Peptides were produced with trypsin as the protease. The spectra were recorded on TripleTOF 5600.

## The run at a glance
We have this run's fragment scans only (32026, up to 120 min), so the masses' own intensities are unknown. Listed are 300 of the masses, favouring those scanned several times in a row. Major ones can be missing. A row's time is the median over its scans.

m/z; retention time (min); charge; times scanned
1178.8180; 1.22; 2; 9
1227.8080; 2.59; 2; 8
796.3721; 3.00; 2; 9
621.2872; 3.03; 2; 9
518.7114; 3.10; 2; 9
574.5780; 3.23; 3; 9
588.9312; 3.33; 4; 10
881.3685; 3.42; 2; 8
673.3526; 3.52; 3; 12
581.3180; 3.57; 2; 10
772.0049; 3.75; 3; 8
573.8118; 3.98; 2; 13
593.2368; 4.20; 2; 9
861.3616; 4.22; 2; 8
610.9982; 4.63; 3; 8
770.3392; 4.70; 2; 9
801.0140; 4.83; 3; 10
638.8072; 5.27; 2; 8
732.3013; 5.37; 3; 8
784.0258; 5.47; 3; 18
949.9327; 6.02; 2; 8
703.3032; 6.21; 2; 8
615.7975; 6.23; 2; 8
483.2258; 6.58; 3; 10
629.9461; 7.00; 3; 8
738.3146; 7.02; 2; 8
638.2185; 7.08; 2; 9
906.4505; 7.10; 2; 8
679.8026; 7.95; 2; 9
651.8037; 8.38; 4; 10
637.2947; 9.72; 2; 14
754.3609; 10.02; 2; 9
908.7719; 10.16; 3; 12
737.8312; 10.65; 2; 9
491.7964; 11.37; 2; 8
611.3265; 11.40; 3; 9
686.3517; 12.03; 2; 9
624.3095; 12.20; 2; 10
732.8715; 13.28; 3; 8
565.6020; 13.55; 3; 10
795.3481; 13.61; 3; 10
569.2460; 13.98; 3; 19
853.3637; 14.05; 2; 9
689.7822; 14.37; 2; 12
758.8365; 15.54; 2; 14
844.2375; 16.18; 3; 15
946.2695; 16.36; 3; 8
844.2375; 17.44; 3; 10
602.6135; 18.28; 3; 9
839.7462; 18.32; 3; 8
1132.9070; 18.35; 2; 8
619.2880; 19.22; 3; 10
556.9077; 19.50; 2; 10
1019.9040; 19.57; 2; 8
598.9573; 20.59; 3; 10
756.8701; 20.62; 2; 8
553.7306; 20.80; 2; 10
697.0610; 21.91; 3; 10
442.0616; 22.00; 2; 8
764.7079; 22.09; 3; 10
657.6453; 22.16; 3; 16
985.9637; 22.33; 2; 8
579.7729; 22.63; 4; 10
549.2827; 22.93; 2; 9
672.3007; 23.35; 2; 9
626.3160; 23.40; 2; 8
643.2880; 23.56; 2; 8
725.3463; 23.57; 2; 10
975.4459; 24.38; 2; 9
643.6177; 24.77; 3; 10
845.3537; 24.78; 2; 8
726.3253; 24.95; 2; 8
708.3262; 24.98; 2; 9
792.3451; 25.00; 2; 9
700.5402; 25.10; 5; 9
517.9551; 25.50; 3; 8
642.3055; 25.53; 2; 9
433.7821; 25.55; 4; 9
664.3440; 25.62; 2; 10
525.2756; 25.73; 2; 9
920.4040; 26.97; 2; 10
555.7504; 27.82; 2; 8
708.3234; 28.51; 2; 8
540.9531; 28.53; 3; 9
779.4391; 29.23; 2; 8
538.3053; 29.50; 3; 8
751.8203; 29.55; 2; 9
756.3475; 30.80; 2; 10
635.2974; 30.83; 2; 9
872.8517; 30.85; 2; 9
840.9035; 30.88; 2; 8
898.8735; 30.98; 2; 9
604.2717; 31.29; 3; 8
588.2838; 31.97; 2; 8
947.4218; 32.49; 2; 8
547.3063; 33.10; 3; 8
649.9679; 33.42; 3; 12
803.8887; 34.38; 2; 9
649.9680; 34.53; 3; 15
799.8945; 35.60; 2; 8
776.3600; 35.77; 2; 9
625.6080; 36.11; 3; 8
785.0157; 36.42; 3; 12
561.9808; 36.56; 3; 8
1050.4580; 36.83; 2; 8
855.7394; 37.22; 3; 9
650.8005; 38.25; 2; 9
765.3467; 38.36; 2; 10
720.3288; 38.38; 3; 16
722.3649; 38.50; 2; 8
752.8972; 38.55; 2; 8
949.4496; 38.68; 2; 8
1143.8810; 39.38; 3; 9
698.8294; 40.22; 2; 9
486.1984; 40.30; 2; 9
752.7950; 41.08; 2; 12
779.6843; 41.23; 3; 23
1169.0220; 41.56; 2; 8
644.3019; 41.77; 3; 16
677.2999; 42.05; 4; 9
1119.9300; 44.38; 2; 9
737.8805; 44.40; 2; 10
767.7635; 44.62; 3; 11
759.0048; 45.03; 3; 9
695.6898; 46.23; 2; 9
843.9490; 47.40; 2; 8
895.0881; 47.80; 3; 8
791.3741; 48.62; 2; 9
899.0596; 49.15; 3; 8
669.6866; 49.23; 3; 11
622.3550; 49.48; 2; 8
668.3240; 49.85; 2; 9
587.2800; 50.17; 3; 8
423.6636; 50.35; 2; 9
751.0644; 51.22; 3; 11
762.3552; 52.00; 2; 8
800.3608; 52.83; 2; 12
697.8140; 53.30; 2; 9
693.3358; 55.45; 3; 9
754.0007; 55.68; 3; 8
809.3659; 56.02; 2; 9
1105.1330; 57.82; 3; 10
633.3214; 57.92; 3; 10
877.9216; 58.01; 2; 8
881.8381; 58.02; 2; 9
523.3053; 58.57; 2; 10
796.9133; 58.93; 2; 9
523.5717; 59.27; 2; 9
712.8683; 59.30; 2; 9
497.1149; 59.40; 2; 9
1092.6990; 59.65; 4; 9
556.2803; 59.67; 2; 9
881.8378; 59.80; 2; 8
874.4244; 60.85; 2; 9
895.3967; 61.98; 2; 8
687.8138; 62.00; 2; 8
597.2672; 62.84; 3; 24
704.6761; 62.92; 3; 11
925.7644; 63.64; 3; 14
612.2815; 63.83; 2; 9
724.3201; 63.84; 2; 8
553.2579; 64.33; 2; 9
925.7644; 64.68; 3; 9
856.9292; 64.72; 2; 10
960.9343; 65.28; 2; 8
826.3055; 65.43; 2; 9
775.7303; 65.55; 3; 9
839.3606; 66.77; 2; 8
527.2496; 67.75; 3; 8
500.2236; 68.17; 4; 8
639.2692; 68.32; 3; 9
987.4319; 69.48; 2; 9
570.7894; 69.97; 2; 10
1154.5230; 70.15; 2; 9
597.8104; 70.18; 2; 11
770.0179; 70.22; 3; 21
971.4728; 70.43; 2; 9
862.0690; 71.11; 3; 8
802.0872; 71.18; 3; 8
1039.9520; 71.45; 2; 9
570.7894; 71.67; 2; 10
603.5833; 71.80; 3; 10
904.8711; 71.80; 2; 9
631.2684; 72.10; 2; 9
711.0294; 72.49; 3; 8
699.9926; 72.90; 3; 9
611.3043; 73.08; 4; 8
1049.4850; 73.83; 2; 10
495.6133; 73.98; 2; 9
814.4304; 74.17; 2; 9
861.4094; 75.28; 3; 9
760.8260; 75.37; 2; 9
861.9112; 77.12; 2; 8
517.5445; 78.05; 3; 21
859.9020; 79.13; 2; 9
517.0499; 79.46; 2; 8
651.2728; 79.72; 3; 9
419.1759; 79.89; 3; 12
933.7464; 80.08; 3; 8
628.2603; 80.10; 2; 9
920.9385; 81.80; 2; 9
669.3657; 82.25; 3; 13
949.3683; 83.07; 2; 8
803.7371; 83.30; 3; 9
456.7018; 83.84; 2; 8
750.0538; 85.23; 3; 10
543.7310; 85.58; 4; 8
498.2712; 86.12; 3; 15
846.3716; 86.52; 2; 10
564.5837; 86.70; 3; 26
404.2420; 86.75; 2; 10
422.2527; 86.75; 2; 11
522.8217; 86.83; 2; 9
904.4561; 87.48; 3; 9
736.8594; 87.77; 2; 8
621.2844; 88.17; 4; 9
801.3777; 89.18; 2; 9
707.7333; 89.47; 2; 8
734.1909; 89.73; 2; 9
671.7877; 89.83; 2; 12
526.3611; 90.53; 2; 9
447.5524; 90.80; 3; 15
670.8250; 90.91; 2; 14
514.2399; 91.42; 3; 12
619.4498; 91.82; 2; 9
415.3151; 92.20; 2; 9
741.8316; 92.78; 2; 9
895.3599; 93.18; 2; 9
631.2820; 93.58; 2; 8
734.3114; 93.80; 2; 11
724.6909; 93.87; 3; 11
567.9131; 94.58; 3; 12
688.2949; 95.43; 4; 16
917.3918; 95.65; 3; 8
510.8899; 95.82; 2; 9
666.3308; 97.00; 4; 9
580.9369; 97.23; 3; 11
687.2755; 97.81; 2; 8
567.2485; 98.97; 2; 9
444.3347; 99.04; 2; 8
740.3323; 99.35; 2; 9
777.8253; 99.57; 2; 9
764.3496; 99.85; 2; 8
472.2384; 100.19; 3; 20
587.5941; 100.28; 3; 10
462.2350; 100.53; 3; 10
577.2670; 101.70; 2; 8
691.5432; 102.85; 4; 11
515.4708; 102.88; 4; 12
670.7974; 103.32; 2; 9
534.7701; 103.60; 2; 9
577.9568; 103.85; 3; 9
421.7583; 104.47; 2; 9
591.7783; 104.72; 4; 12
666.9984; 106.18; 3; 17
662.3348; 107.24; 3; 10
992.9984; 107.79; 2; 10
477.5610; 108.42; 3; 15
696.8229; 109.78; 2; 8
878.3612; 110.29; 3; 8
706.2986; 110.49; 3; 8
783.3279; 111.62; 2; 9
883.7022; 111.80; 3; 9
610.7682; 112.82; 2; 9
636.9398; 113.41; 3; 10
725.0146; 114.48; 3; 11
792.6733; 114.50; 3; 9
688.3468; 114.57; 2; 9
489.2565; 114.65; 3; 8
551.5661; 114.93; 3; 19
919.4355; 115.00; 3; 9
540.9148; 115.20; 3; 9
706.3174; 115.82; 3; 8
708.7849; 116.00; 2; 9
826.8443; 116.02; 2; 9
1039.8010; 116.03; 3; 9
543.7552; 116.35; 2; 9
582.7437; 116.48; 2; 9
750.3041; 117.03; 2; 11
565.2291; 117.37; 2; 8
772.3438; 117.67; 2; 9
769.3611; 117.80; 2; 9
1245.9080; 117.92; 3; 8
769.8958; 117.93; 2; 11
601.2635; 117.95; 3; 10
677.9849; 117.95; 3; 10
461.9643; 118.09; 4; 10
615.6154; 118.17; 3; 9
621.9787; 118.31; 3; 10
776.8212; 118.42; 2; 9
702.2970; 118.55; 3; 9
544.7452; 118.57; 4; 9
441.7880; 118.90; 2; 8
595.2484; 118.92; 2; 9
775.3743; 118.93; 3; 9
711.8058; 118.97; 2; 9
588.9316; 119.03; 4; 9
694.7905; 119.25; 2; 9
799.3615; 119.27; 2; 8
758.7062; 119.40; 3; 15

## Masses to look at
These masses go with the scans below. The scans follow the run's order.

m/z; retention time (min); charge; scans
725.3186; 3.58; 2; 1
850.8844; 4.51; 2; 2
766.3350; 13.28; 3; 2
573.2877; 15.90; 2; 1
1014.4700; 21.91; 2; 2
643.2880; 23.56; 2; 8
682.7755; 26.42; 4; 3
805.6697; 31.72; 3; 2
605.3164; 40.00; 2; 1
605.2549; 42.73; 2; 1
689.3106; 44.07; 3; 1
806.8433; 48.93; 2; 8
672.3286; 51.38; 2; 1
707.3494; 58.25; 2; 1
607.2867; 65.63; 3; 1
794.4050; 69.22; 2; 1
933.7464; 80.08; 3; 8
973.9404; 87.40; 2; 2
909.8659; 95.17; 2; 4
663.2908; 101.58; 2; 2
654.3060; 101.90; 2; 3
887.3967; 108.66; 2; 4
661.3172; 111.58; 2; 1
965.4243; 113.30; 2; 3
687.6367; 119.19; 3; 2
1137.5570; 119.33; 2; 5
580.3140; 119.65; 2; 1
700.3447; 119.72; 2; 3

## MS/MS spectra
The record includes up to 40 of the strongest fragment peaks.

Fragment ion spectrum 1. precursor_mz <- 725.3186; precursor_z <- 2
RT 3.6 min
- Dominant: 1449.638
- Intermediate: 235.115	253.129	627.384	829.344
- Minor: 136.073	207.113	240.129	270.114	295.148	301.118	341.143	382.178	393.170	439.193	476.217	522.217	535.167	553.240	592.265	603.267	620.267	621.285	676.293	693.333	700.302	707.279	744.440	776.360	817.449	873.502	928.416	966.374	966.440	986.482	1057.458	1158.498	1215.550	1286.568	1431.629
Peaks accounted for: 136.073 imm. Y | 207.113 a2 | 253.129 y2 | 382.178 y3 | 393.170 b4 | 439.193 y4 | 522.217 b5 | 553.240 y5 | 603.267 b6-18 | 621.285 b6 | 700.302 y6 | 829.344 y7 | 928.416 y8 | 1057.458 y9 | 1158.498 y10 | 1215.550 y11 | 1286.568 y12
Candidate sequences: {"YAGTEVEFNGEPH": "99%"}

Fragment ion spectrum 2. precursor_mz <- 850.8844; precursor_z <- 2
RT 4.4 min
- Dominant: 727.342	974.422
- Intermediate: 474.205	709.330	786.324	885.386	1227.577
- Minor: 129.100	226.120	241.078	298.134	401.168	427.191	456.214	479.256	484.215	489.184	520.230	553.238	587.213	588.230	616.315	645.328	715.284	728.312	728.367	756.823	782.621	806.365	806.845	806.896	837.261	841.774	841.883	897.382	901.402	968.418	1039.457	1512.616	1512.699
Peaks accounted for: 226.120 internal PQ | 474.205 b4 | 553.238 b5-18 | 587.213 internal PAEEC(cam) | 709.330 b7-18 | 727.342 b7 | 841.883 precursor-18^2+ | 974.422 y10 | 1227.577 y13 | 1512.616 b15
Candidate sequences: {"M(ox)TPQPGVPAEEC(cam)GAAVA": "60%"}

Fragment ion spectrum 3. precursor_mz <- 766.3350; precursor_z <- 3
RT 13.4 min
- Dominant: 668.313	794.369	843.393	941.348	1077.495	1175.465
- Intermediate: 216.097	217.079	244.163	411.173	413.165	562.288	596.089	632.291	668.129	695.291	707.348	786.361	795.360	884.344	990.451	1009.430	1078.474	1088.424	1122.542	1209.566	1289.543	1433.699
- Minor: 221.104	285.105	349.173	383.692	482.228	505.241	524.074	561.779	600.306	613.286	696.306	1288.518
Peaks accounted for: 216.097 internal SQ | 221.104 b2-64 | 244.163 y2 | 285.105 b2 | 413.165 b3 | 561.779 b11^2+ | 600.306 y6-98 | 695.291 b7 | 786.361 y8-98 | 794.369 b8 | 843.393 y9-98 | 884.344 y8 | 941.348 y9 | 990.451 y10-98 | 1077.495 y11-98 | 1088.424 y10 | 1122.542 b11 | 1175.465 y11 | 1209.566 b12
Candidate sequences: {"M(ox)HQPAGGVSQISFGGEESAS(ph)PK": "70%", "M(ox)HQPAGGVSQISFGGEES(ph)ASPK": "20%"}
The peaks do not settle the modification site.

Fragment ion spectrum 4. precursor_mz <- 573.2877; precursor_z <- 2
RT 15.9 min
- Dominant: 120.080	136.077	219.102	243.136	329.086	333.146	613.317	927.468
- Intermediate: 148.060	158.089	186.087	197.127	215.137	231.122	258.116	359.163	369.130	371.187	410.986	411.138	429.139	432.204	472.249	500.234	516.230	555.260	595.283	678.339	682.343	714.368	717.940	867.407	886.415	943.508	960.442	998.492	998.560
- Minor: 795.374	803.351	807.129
Peaks accounted for: 148.060 y1 | 186.087 internal NA | 215.137 a2 | 219.102 y2 | 243.136 b2 | 333.146 y3 | 371.187 b4 | 432.204 y4 | 500.234 b5 | 516.230 y5-17 | 613.317 b6 | 714.368 b7 | 886.415 y9-17 | 927.468 b9
Candidate sequences: {"LEAGEITVNAE": "99%"}

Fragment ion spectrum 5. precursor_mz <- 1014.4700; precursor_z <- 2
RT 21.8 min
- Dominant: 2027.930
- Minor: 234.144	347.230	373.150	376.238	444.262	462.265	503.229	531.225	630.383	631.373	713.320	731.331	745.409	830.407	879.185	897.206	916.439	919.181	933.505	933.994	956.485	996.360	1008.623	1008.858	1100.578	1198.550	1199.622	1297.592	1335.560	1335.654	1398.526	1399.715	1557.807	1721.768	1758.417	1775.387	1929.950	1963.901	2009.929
Peaks accounted for: 234.144 y2 | 347.230 y3 | 373.150 b3 | 503.229 a5 | 531.225 b5 | 630.383 y6 | 713.320 b7-18 | 731.331 b7 | 745.409 y7 | 830.407 b8 | 1100.578 y11-98 | 1198.550 y11 | 1199.622 y12-98 | 1297.592 y12 | 1399.715 y14-98 | 1557.807 y16-98 | 2027.930 precursor
Candidate sequences: {"M(ox)PQGTSLVSAQS(ph)DPSVLSK": "60%", "M(ox)PQGTSLVS(ph)AQSDPSVLSK": "30%"}
The peaks do not settle the modification site.

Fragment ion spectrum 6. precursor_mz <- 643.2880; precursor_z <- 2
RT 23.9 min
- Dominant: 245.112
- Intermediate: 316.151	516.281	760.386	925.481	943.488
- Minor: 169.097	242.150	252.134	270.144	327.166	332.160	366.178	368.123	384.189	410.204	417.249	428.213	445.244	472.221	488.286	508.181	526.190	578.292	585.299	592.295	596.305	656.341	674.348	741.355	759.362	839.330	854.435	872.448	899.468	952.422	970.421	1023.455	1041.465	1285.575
Peaks accounted for: 169.097 internal PA | 245.112 y2 | 270.144 b3-98 | 316.151 y3 | 327.166 b4-98 | 332.160 internal PAY | 368.123 b3 | 428.213 b5-98 | 445.244 internal PAYI | 508.181 b5-18 | 516.281 internal PAYIA | 526.190 b5 | 592.295 y5 | 596.305 b7-98 | 759.362 b8-98 | 760.386 y7 | 839.330 b8-18 | 872.448 b9-98 | 943.488 b10-98 | 952.422 b9-18 | 970.421 b9 | 1023.455 b10-18 | 1041.465 b10 | 1285.575 precursor
Candidate sequences: {"S(ph)TVGTPAYIAPE": "50%", "ST(ph)VGTPAYIAPE": "45%"}
The peaks do not settle the modification site.

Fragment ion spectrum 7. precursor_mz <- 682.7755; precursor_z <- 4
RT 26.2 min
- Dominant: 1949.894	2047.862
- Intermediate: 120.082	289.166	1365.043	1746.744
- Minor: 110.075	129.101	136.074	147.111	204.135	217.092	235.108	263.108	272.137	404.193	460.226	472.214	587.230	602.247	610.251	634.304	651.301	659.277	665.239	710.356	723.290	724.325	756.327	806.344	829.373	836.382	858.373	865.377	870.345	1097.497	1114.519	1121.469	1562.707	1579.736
Peaks accounted for: 110.075 imm. H | 120.082 imm. F | 235.108 a2 | 263.108 b2 | 272.137 y2-17 | 289.166 y2 | 404.193 y3 | 610.251 y10^2+ | 723.290 y6 | 870.345 y7 | 1121.469 b10-17
Candidate sequences: {"FDSSFRAPDDY(ph)KPDHFGM(ox)DDNR": "30%", "FDS(ph)SFRAPDDYKPDHFGM(ox)DDNR": "15%", "FDSS(ph)FRAPDDYKPDHFGM(ox)DDNR": "15%"}
The peaks do not settle the modification site.

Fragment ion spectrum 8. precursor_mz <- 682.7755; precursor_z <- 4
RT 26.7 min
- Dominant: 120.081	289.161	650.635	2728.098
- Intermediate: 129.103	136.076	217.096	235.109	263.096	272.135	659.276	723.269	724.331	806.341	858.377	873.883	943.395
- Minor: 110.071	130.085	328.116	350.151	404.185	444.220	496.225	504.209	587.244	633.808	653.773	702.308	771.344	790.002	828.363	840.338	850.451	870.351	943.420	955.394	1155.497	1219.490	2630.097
Peaks accounted for: 110.071 imm. H | 120.081 imm. F | 136.076 imm. Y | 235.109 a2 | 272.135 y2-17 | 289.161 y2 | 328.116 internal PDD | 404.185 y3 | 504.209 y8^2+ | 659.276 y6-64 | 723.269 y6 | 806.341 y7-64 | 870.351 y7 | 1219.490 y10 | 2728.098 precursor
Candidate sequences: {"FDS(ph)SFRAPDDYKPDHFGM(ox)DDNR": "35%", "FDSS(ph)FRAPDDYKPDHFGM(ox)DDNR": "30%", "FDSSFRAPDDY(ph)KPDHFGM(ox)DDNR": "25%"}
The peaks do not settle the modification site.

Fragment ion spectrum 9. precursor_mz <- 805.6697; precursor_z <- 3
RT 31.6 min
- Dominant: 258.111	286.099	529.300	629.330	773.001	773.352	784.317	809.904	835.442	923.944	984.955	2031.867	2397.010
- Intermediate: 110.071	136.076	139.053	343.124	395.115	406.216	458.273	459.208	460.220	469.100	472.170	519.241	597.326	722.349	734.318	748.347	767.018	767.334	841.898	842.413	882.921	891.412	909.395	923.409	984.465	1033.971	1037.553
Peaks accounted for: 110.071 imm. H | 136.076 imm. Y | 258.111 a3 | 286.099 b3 | 343.124 b4 | 458.273 y4-64 | 472.170 b5 | 597.326 y10-64^2+ | 629.330 y10^2+ | 722.349 y6 | 734.318 y19^3+ | 773.001 precursor-98^3+ | 835.442 y7 | 841.898 y15-98^2+
Candidate sequences: {"(ac)-GDAGEYS(ph)SGPDRHELEASLM(ox)R": "45%", "(ac)-GDAGEYSS(ph)GPDRHELEASLM(ox)R": "40%"}
The peaks do not settle the modification site.

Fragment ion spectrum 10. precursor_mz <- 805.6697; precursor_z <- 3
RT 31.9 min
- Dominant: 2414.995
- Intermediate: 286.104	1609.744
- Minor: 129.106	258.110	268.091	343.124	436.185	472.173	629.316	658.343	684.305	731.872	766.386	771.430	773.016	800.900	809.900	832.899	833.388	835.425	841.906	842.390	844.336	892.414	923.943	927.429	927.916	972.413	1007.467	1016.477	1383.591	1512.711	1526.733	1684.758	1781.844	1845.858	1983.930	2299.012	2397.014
Peaks accounted for: 258.110 a3 | 268.091 b3-18 | 286.104 b3 | 343.124 b4 | 472.173 b5 | 629.316 y10^2+ | 771.430 y7-64 | 773.016 precursor-98^3+ | 835.425 y7 | 841.906 y15-98^2+ | 972.413 y16^2+ | 1016.477 y18-98^2+ | 1526.733 y13 | 1845.858 y16-98 | 2414.995 precursor
Candidate sequences: {"(ac)-GDAGEYSS(ph)GPDRHELEASLM(ox)R": "40%", "(ac)-GDAGEYS(ph)SGPDRHELEASLM(ox)R": "40%", "(ac)-GDAGEY(ph)SSGPDRHELEASLM(ox)R": "10%"}
The peaks do not settle the modification site.

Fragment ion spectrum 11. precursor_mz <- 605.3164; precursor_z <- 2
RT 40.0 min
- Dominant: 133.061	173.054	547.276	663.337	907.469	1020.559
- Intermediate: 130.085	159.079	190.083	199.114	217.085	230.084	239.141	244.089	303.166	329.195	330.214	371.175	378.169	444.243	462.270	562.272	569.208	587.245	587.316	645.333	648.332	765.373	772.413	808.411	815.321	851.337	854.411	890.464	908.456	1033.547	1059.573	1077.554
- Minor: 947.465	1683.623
Peaks accounted for: 133.061 y1 | 173.054 y2-17 | 190.083 y2 | 303.166 y3 | 330.214 a3 | 645.333 b6-18 | 648.332 y6 | 663.337 b6 | 907.469 b8 | 1020.559 b9 | 1059.573 b10-18 | 1077.554 b10
Candidate sequences: {"KQTGFTPFIGN": "99%"}

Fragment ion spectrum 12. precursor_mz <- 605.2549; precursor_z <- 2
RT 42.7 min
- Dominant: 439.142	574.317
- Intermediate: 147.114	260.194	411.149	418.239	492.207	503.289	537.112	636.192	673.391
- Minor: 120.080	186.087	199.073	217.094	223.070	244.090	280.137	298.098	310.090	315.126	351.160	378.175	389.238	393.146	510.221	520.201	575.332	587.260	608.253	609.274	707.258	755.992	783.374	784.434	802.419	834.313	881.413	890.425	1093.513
Peaks accounted for: 147.114 y1 | 186.087 internal AN | 223.070 b2-18 | 260.194 y2 | 389.238 y3 | 439.142 b4-98 | 503.289 y4 | 574.317 y5 | 636.192 b5 | 673.391 y6 | 784.434 y7-18 | 802.419 y7
Candidate sequences: {"(pyro)-QES(ph)EVANELK": "99%"}

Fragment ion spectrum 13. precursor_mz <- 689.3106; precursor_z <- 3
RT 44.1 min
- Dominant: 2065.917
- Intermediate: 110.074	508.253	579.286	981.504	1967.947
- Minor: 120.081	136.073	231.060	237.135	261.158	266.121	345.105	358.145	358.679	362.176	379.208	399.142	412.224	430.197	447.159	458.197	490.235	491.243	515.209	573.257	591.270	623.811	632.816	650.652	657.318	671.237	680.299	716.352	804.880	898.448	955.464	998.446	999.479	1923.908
Peaks accounted for: 110.074 imm. H | 120.081 imm. F | 345.105 b4 | 358.679 y6^2+ | 362.176 y3-17 | 379.208 y3 | 430.197 a5 | 458.197 b5 | 490.235 y4-18 | 508.253 y4 | 579.286 y5 | 632.816 y11-98^2+ | 716.352 y6 | 804.880 y13^2+ | 898.448 y8-98 | 2065.917 precursor
Candidate sequences: {"GGDDLFVHQTS(ph)IHAEGFR": "80%", "GGDDLFVHQT(ph)SIHAEGFR": "10%"}
The peaks do not settle the modification site.

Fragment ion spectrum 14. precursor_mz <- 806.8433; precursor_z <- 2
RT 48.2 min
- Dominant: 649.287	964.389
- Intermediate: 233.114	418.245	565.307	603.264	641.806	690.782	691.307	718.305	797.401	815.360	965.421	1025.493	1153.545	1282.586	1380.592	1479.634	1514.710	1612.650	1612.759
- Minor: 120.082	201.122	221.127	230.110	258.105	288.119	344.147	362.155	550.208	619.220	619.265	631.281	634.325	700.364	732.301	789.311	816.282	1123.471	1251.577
Peaks accounted for: 120.082 imm. F | 221.127 a2 | 233.114 y2 | 288.119 internal TDA | 344.147 y3-18 | 362.155 y3 | 550.208 b5 | 631.281 b6-18 | 649.287 b6 | 700.364 y6 | 718.305 b7-98 | 797.401 y7 | 815.360 b8-98 | 816.282 b7 | 964.389 y8 | 1025.493 b10-98 | 1123.471 b10 | 1153.545 b11-98 | 1282.586 b12-98 | 1380.592 b12 | 1479.634 b13
Candidate sequences: {"FTDADVS(ph)PPLQEVD": "99%"}

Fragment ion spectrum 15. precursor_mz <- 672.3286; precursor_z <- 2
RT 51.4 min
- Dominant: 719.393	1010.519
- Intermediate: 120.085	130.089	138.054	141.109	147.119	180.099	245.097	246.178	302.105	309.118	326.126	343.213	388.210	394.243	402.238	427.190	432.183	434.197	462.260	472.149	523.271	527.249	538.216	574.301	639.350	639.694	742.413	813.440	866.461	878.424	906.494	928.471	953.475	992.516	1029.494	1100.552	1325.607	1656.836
Peaks accounted for: 246.178 y2 | 462.260 y4 | 719.393 y7 | 866.461 y8 | 953.475 y9 | 992.516 y10-18 | 1010.519 y10
Candidate sequences: {"DAFGSFGTVTDVK": "99%"}

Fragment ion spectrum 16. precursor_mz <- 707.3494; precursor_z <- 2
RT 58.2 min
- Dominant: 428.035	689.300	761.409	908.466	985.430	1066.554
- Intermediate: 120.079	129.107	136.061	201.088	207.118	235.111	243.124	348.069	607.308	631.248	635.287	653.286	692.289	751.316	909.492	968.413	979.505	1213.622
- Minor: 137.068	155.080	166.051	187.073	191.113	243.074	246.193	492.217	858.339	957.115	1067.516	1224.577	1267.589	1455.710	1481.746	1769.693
Peaks accounted for: 120.079 imm. F | 187.073 internal GE | 201.088 b2 | 235.111 internal FS | 607.308 y11^2+ | 635.287 b6-18 | 653.286 b6 | 761.409 y7 | 908.466 y8 | 979.505 y9 | 1066.554 y10 | 1213.622 y11 | 1267.589 b12
Candidate sequences: {"EAFSAFGEVTEVK": "99%"}

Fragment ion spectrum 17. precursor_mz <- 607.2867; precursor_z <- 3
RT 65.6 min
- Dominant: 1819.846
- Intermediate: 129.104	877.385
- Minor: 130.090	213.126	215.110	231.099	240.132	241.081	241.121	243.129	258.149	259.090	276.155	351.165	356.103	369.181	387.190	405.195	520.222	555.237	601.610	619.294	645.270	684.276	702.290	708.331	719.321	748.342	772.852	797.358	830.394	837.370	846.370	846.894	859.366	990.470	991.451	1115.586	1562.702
Peaks accounted for: 129.104 y1-18 | 240.132 b2-18 | 241.121 b2-17 | 258.149 b2 | 276.155 y2 | 369.181 b3-18 | 387.190 b3 | 405.195 y3 | 520.222 y4 | 601.610 precursor-17^3+ | 619.294 y5 | 645.270 b5 | 684.276 b6-18 | 702.290 b6 | 708.331 b12^2+ | 748.342 y6 | 772.852 b13^2+ | 830.394 b7 | 837.370 b14^2+ | 846.370 y14^2+ | 859.366 y7-18 | 877.385 y7 | 990.470 y8 | 1562.702 y13 | 1819.846 precursor
Candidate sequences: {"KEEEEGKIEEVDEEK": "99%"}

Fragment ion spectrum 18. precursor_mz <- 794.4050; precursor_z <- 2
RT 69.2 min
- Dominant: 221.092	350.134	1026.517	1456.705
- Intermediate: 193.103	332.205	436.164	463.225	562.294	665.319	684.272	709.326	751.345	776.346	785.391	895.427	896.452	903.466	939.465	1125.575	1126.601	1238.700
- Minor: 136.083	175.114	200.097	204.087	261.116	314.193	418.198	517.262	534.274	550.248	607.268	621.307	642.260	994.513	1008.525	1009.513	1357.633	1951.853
Peaks accounted for: 221.092 b2 | 350.134 b3 | 463.225 b4 | 562.294 b5 | 785.391 precursor-18^2+ | 1008.525 y10-18 | 1026.517 y10 | 1125.575 y11 | 1357.633 b13 | 1456.705 b14
Candidate sequences: {"GYELVSGGTENHLVL": "90%"}

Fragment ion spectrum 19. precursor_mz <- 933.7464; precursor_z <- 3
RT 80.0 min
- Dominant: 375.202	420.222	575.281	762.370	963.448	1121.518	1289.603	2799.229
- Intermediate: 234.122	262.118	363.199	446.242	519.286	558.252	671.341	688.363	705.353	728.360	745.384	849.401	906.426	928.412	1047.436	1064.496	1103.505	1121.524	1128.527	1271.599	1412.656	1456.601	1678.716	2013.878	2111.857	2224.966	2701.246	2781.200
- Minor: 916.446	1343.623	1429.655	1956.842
Peaks accounted for: 234.122 a2 | 262.118 b2 | 363.199 y3 | 375.202 b3 | 420.222 y4 | 446.242 b4 | 519.286 y5 | 558.252 b5-17 | 575.281 b5 | 671.341 b6-17 | 688.363 b6 | 705.353 y7 | 728.360 b7-17 | 745.384 b7 | 762.370 y8 | 849.401 y9 | 906.426 y10 | 916.446 b10 | 963.448 y11 | 1047.436 y25-18^2+ | 1064.496 y12 | 1103.505 y13-18 | 1121.518 y13 | 1128.527 b12 | 1271.599 y15-18 | 1289.603 y15 | 1343.623 b15 | 1412.656 b16-98 | 1429.655 y17-98 | 1456.601 y16 | 1678.716 b18 | 1956.842 y24-98 | 2013.878 y25-98 | 2111.857 y25 | 2224.966 y26 | 2799.229 precursor
Candidate sequences: {"NFLAELGGGGPDGSAS(ph)PAGTGGSGGEVGSTR": "98%"}

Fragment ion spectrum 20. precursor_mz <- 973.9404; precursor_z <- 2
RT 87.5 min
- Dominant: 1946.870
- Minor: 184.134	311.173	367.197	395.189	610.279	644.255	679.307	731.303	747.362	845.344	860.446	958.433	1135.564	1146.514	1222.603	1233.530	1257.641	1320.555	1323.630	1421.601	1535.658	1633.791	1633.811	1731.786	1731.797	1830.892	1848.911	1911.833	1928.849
Peaks accounted for: 311.173 internal PVN | 395.189 b4-17 | 610.279 b6-17 | 644.255 y6 | 731.303 y7 | 747.362 y8-98 | 845.344 y8 | 860.446 y9-98 | 958.433 y9 | 1135.564 y12-98 | 1146.514 y11 | 1222.603 y13-98 | 1233.530 y12 | 1320.555 y13 | 1323.630 y14-98 | 1421.601 y14 | 1535.658 y15 | 1633.791 b17 | 1633.811 y17-98 | 1731.786 y17 | 1946.870 precursor
Candidate sequences: {"QSPVNTSSSTLNSSGSVS(ph)K": "40%", "QSPVNTSSSTLNSSGS(ph)VSK": "30%", "QSPVNTSSSTLNSS(ph)GSVSK": "20%", "QSPVNTSSSTLNS(ph)SGSVSK": "5%"}
The peaks do not settle the modification site.

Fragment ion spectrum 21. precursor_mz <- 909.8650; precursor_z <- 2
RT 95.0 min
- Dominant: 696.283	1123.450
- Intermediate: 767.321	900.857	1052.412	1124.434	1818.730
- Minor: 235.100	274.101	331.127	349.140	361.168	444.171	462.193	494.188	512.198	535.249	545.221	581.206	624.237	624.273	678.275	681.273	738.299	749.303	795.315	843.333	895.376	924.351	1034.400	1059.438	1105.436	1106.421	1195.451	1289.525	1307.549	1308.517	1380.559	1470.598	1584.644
Peaks accounted for: 274.101 y3-18 | 331.127 y4-18 | 349.140 y4 | 494.188 y5-18 | 512.198 y5 | 624.237 b6 | 678.275 y7-18 | 681.273 b7 | 696.283 y7 | 738.299 b8 | 749.303 y8-18 | 767.321 y8 | 795.315 b9 | 895.376 y10 | 900.857 precursor-18^2+ | 924.351 b10 | 1034.400 b12-18 | 1052.412 b12 | 1105.436 b13-18 | 1106.421 b13-17 | 1123.450 b13 | 1289.525 b15-18 | 1307.549 b15 | 1380.559 y17 | 1470.598 b16 | 1584.644 b18 | 1818.730 precursor
Candidate sequences: {"M(ox)YQGGAGGGEGAAPSYGGTD": "99%"}

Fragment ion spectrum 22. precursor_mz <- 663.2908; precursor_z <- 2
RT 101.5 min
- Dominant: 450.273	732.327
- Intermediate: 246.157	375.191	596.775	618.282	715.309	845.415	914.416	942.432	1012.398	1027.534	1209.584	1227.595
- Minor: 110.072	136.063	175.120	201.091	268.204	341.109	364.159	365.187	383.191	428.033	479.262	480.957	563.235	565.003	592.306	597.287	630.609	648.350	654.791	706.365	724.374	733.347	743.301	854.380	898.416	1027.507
Peaks accounted for: 175.120 y1 | 201.091 b2 | 246.157 y2 | 375.191 y3 | 383.191 b4-98 | 618.282 y5 | 715.309 y6-17 | 724.374 b7-98 | 732.327 y6 | 845.415 y7 | 914.416 y8-98 | 1012.398 y8 | 1027.507 y9-98
Candidate sequences: {"EALS(ph)INNEEAR": "99%"}

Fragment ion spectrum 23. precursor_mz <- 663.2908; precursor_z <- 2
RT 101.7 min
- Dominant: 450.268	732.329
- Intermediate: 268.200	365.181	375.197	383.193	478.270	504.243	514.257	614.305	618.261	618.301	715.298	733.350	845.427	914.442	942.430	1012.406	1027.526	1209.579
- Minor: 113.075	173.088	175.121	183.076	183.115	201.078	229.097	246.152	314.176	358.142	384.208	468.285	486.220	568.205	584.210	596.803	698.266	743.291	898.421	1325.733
Same precursor as scan 22 and at about the same time. Recurring here: scan 22's y1, y2, y3, y6, y7 and y8.
Peaks accounted for: 175.121 y1 | 183.076 b2-18 | 246.152 y2 | 314.176 b3 | 375.197 y3 | 383.193 b4-98 | 504.243 y4 | 514.257 y9-98^2+ | 614.305 precursor-98^2+ | 715.298 y6-17 | 732.329 y6 | 845.427 y7 | 914.442 y8-98 | 1012.406 y8 | 1027.526 y9-98
Candidate sequences: {"EALS(ph)INNEEAR": "99%"}

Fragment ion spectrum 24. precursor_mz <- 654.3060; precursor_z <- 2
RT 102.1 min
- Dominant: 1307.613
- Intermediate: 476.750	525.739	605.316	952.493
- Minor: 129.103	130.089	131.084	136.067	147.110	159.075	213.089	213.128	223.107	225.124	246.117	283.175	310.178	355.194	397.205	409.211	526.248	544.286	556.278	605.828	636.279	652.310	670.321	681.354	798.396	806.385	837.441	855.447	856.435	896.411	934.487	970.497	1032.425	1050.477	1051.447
Peaks accounted for: 129.103 y1-18 | 130.089 y1-17 | 131.084 a2 | 159.075 b2 | 283.175 internal PGK | 310.178 y2 | 355.194 b4 | 397.205 y3 | 476.750 y9-98^2+ | 525.739 y9^2+ | 544.286 y4 | 605.316 precursor-98^2+ | 670.321 y6-98 | 855.447 y8-98 | 896.411 y7 | 952.493 y9-98 | 1050.477 y9 | 1307.613 precursor
Candidate sequences: {"TGVPGKGS(ph)FSYK": "98%"}

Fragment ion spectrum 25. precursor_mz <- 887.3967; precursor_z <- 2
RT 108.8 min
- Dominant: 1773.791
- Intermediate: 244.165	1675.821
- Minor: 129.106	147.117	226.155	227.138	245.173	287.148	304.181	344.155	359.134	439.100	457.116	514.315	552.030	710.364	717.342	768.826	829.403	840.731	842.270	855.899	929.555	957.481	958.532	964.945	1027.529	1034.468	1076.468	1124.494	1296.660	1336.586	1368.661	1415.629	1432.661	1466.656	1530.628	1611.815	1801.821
Peaks accounted for: 226.155 y2-18 | 227.138 y2-17 | 244.165 y2 | 287.148 b2-17 | 304.181 b2 | 514.315 b4 | 1124.494 b9 | 1415.629 b12 | 1432.661 b13-98 | 1530.628 b13 | 1773.791 precursor
Candidate sequences: {"FRPLES(ph)QVSM(ox)GSDPK": "30%", "FRPLESQVSM(ox)GS(ph)DPK": "30%", "FRPLESQVS(ph)M(ox)GSDPK": "25%"}
The peaks do not settle the modification site.

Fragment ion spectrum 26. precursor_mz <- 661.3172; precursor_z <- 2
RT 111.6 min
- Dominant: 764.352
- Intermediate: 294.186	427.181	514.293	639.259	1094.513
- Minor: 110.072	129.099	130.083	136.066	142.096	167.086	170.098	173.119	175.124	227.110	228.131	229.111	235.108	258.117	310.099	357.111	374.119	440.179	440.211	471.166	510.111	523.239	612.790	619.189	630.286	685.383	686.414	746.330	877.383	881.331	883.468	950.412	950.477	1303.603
Peaks accounted for: 228.131 b2 | 294.186 y2 | 374.119 internal EED | 746.330 y6-18 | 764.352 y6 | 1094.513 y10
Candidate sequences: {"INGSSVPEEDFK": "90%"}

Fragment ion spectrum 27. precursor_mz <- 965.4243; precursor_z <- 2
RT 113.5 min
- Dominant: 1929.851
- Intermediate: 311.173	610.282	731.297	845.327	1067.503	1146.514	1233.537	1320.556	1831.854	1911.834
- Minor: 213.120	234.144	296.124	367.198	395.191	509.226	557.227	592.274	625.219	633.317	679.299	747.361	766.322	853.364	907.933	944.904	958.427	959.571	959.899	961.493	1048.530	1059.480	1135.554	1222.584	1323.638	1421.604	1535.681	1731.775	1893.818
Peaks accounted for: 234.144 y2 | 296.124 b3 | 311.173 internal PVN | 367.198 a4 | 395.191 b4 | 509.226 b5 | 557.227 y5 | 592.274 b6-18 | 610.282 b6 | 633.317 y7-98 | 679.299 b7-18 | 731.297 y7 | 747.361 y8-98 | 766.322 b8-18 | 845.327 y8 | 853.364 b9-18 | 958.427 y9 | 961.493 y10-98 | 1048.530 y11-98 | 1059.480 y10 | 1067.503 b11-18 | 1135.554 y12-98 | 1146.514 y11 | 1222.584 y13-98 | 1233.537 y12 | 1320.556 y13 | 1323.638 y14-98 | 1421.604 y14 | 1535.681 y15 | 1731.775 y17 | 1929.851 precursor
Candidate sequences: {"(pyro)-QSPVNTSSSTLNSSGS(ph)VSK": "65%", "(pyro)-QSPVNTSSSTLNSS(ph)GSVSK": "15%", "(pyro)-QSPVNTSSSTLNS(ph)SGSVSK": "10%", "(pyro)-QSPVNTSSSTLNSSGSVS(ph)K": "5%"}
The peaks do not settle the modification site.

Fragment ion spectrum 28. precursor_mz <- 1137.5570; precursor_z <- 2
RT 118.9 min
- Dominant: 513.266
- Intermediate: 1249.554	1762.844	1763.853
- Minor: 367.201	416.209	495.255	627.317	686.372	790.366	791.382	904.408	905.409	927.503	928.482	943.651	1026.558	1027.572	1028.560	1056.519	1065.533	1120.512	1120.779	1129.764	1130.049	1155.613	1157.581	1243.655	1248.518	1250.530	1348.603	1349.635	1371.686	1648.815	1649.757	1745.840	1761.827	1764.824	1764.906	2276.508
Peaks accounted for: 416.209 y4 | 495.255 y5-18 | 513.266 y5 | 627.317 y6 | 790.366 y7 | 904.408 y8 | 927.503 b8 | 1026.558 b9 | 1155.613 b10 | 1761.827 b15
Candidate sequences: {"ALVSQWLEVESQNYNPPTAQ": "90%"}

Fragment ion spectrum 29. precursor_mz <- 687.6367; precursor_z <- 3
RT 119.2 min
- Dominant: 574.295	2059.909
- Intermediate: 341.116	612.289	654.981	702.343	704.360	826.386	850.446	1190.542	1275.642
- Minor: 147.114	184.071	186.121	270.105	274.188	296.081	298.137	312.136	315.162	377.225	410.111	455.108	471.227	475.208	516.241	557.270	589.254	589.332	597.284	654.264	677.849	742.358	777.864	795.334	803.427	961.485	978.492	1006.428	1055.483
Peaks accounted for: 147.114 y1 | 312.136 b4-98 | 410.111 b4 | 654.981 precursor-98^3+ | 704.360 y7 | 742.358 y14^2+ | 777.864 y15^2+ | 795.334 b9-98 | 803.427 y8 | 826.386 y16^2+
Candidate sequences: {"GANS(ph)PAEGELDHVSGENAVK": "90%"}

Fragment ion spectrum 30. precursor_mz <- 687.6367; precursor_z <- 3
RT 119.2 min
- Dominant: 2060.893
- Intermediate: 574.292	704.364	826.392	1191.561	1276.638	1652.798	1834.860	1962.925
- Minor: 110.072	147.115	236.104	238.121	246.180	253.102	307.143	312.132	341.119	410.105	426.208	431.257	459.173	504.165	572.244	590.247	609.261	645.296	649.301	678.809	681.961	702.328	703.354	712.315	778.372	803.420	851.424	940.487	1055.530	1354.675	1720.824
The same precursor as scan 29 and at about the same time. Recurring here: that scan's b4, y1, y7, y8 and y16^2+.
Peaks accounted for: 110.072 imm. H | 147.115 y1 | 246.180 y2 | 312.132 b4-98 | 410.105 b4 | 431.257 y4 | 609.261 b7-98 | 681.961 precursor-17^3+ | 704.364 y7 | 803.420 y8 | 826.392 y16^2+ | 940.487 y9 | 1055.530 y10 | 1354.675 y13 | 1720.824 y17-98 | 1834.860 y18-98 | 2060.893 precursor
Candidate sequences: {"GANS(ph)PAEGELDHVSGENAVK": "99%"}

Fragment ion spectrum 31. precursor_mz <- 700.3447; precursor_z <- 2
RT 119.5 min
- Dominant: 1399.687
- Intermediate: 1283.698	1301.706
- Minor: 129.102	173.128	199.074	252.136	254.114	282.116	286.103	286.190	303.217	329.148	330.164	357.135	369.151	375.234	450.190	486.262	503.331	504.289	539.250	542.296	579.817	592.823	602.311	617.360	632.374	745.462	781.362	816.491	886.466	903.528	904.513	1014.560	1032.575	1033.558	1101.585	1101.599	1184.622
Peaks accounted for: 129.102 y1-18 | 173.128 a2 | 286.190 y2-17 | 303.217 y2 | 330.164 internal LES | 503.331 y4 | 632.374 y5 | 745.462 y6 | 816.491 y7 | 903.528 y8 | 1014.560 y9-18 | 1032.575 y9 | 1101.585 y10-98 | 1399.687 precursor
Candidate sequences: {"VTS(ph)ESALESLRK": "70%", "VT(ph)SESALESLRK": "30%"}
The peaks do not settle the modification site.

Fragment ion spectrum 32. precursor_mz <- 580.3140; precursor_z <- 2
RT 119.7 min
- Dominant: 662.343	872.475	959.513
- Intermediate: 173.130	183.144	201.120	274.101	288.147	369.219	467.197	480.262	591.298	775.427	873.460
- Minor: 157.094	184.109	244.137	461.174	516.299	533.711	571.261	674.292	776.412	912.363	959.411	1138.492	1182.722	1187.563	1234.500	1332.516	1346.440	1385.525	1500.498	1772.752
Peaks accounted for: 173.130 a2 | 201.120 b2 | 369.219 internal SPIA | 480.262 y9^2+ | 591.298 y5 | 662.343 y6 | 775.427 y7 | 872.475 y8 | 959.513 y9
Candidate sequences: {"TVSPIASDLEK": "99%"}

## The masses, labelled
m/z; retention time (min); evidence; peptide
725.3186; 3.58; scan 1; YAGTEVEFNGEPH
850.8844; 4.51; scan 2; M(ox)TPQPGVPAEEC(cam)GAAVA (uncertain)
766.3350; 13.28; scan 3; M(ox)HQPAGGVSQISFGGEESAS(ph)PK (site uncertain)
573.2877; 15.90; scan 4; LEAGEITVNAE
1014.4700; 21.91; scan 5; M(ox)PQGTSLVSAQS(ph)DPSVLSK (site uncertain)
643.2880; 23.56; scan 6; S(ph)TVGTPAYIAPE (site uncertain)
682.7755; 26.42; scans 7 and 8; FDS(ph)SFRAPDDYKPDHFGM(ox)DDNR (site uncertain)
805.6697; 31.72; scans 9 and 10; (ac)-GDAGEYS(ph)SGPDRHELEASLM(ox)R (site uncertain)
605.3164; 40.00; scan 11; KQTGFTPFIGN
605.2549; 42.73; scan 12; (pyro)-QES(ph)EVANELK
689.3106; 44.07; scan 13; GGDDLFVHQTS(ph)IHAEGFR (site uncertain)
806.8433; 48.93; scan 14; FTDADVS(ph)PPLQEVD
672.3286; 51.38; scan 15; DAFGSFGTVTDVK
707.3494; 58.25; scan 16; EAFSAFGEVTEVK
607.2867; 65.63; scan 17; KEEEEGKIEEVDEEK
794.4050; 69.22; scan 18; GYELVSGGTENHLVL
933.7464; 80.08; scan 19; NFLAELGGGGPDGSAS(ph)PAGTGGSGGEVGSTR
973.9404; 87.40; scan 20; QSPVNTSSSTLNSSGSVS(ph)K (site uncertain)
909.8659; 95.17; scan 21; M(ox)YQGGAGGGEGAAPSYGGTD
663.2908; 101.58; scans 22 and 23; EALS(ph)INNEEAR
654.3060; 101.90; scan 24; TGVPGKGS(ph)FSYK
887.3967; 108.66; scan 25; FRPLES(ph)QVSM(ox)GSDPK (site uncertain)
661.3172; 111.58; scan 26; INGSSVPEEDFK
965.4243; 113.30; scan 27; (pyro)-QSPVNTSSSTLNSSGS(ph)VSK (site uncertain)
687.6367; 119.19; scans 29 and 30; GANS(ph)PAEGELDHVSGENAVK
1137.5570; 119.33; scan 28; ALVSQWLEVESQNYNPPTAQ
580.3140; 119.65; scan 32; TVSPIASDLEK
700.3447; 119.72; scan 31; VTS(ph)ESALESLRK (site uncertain)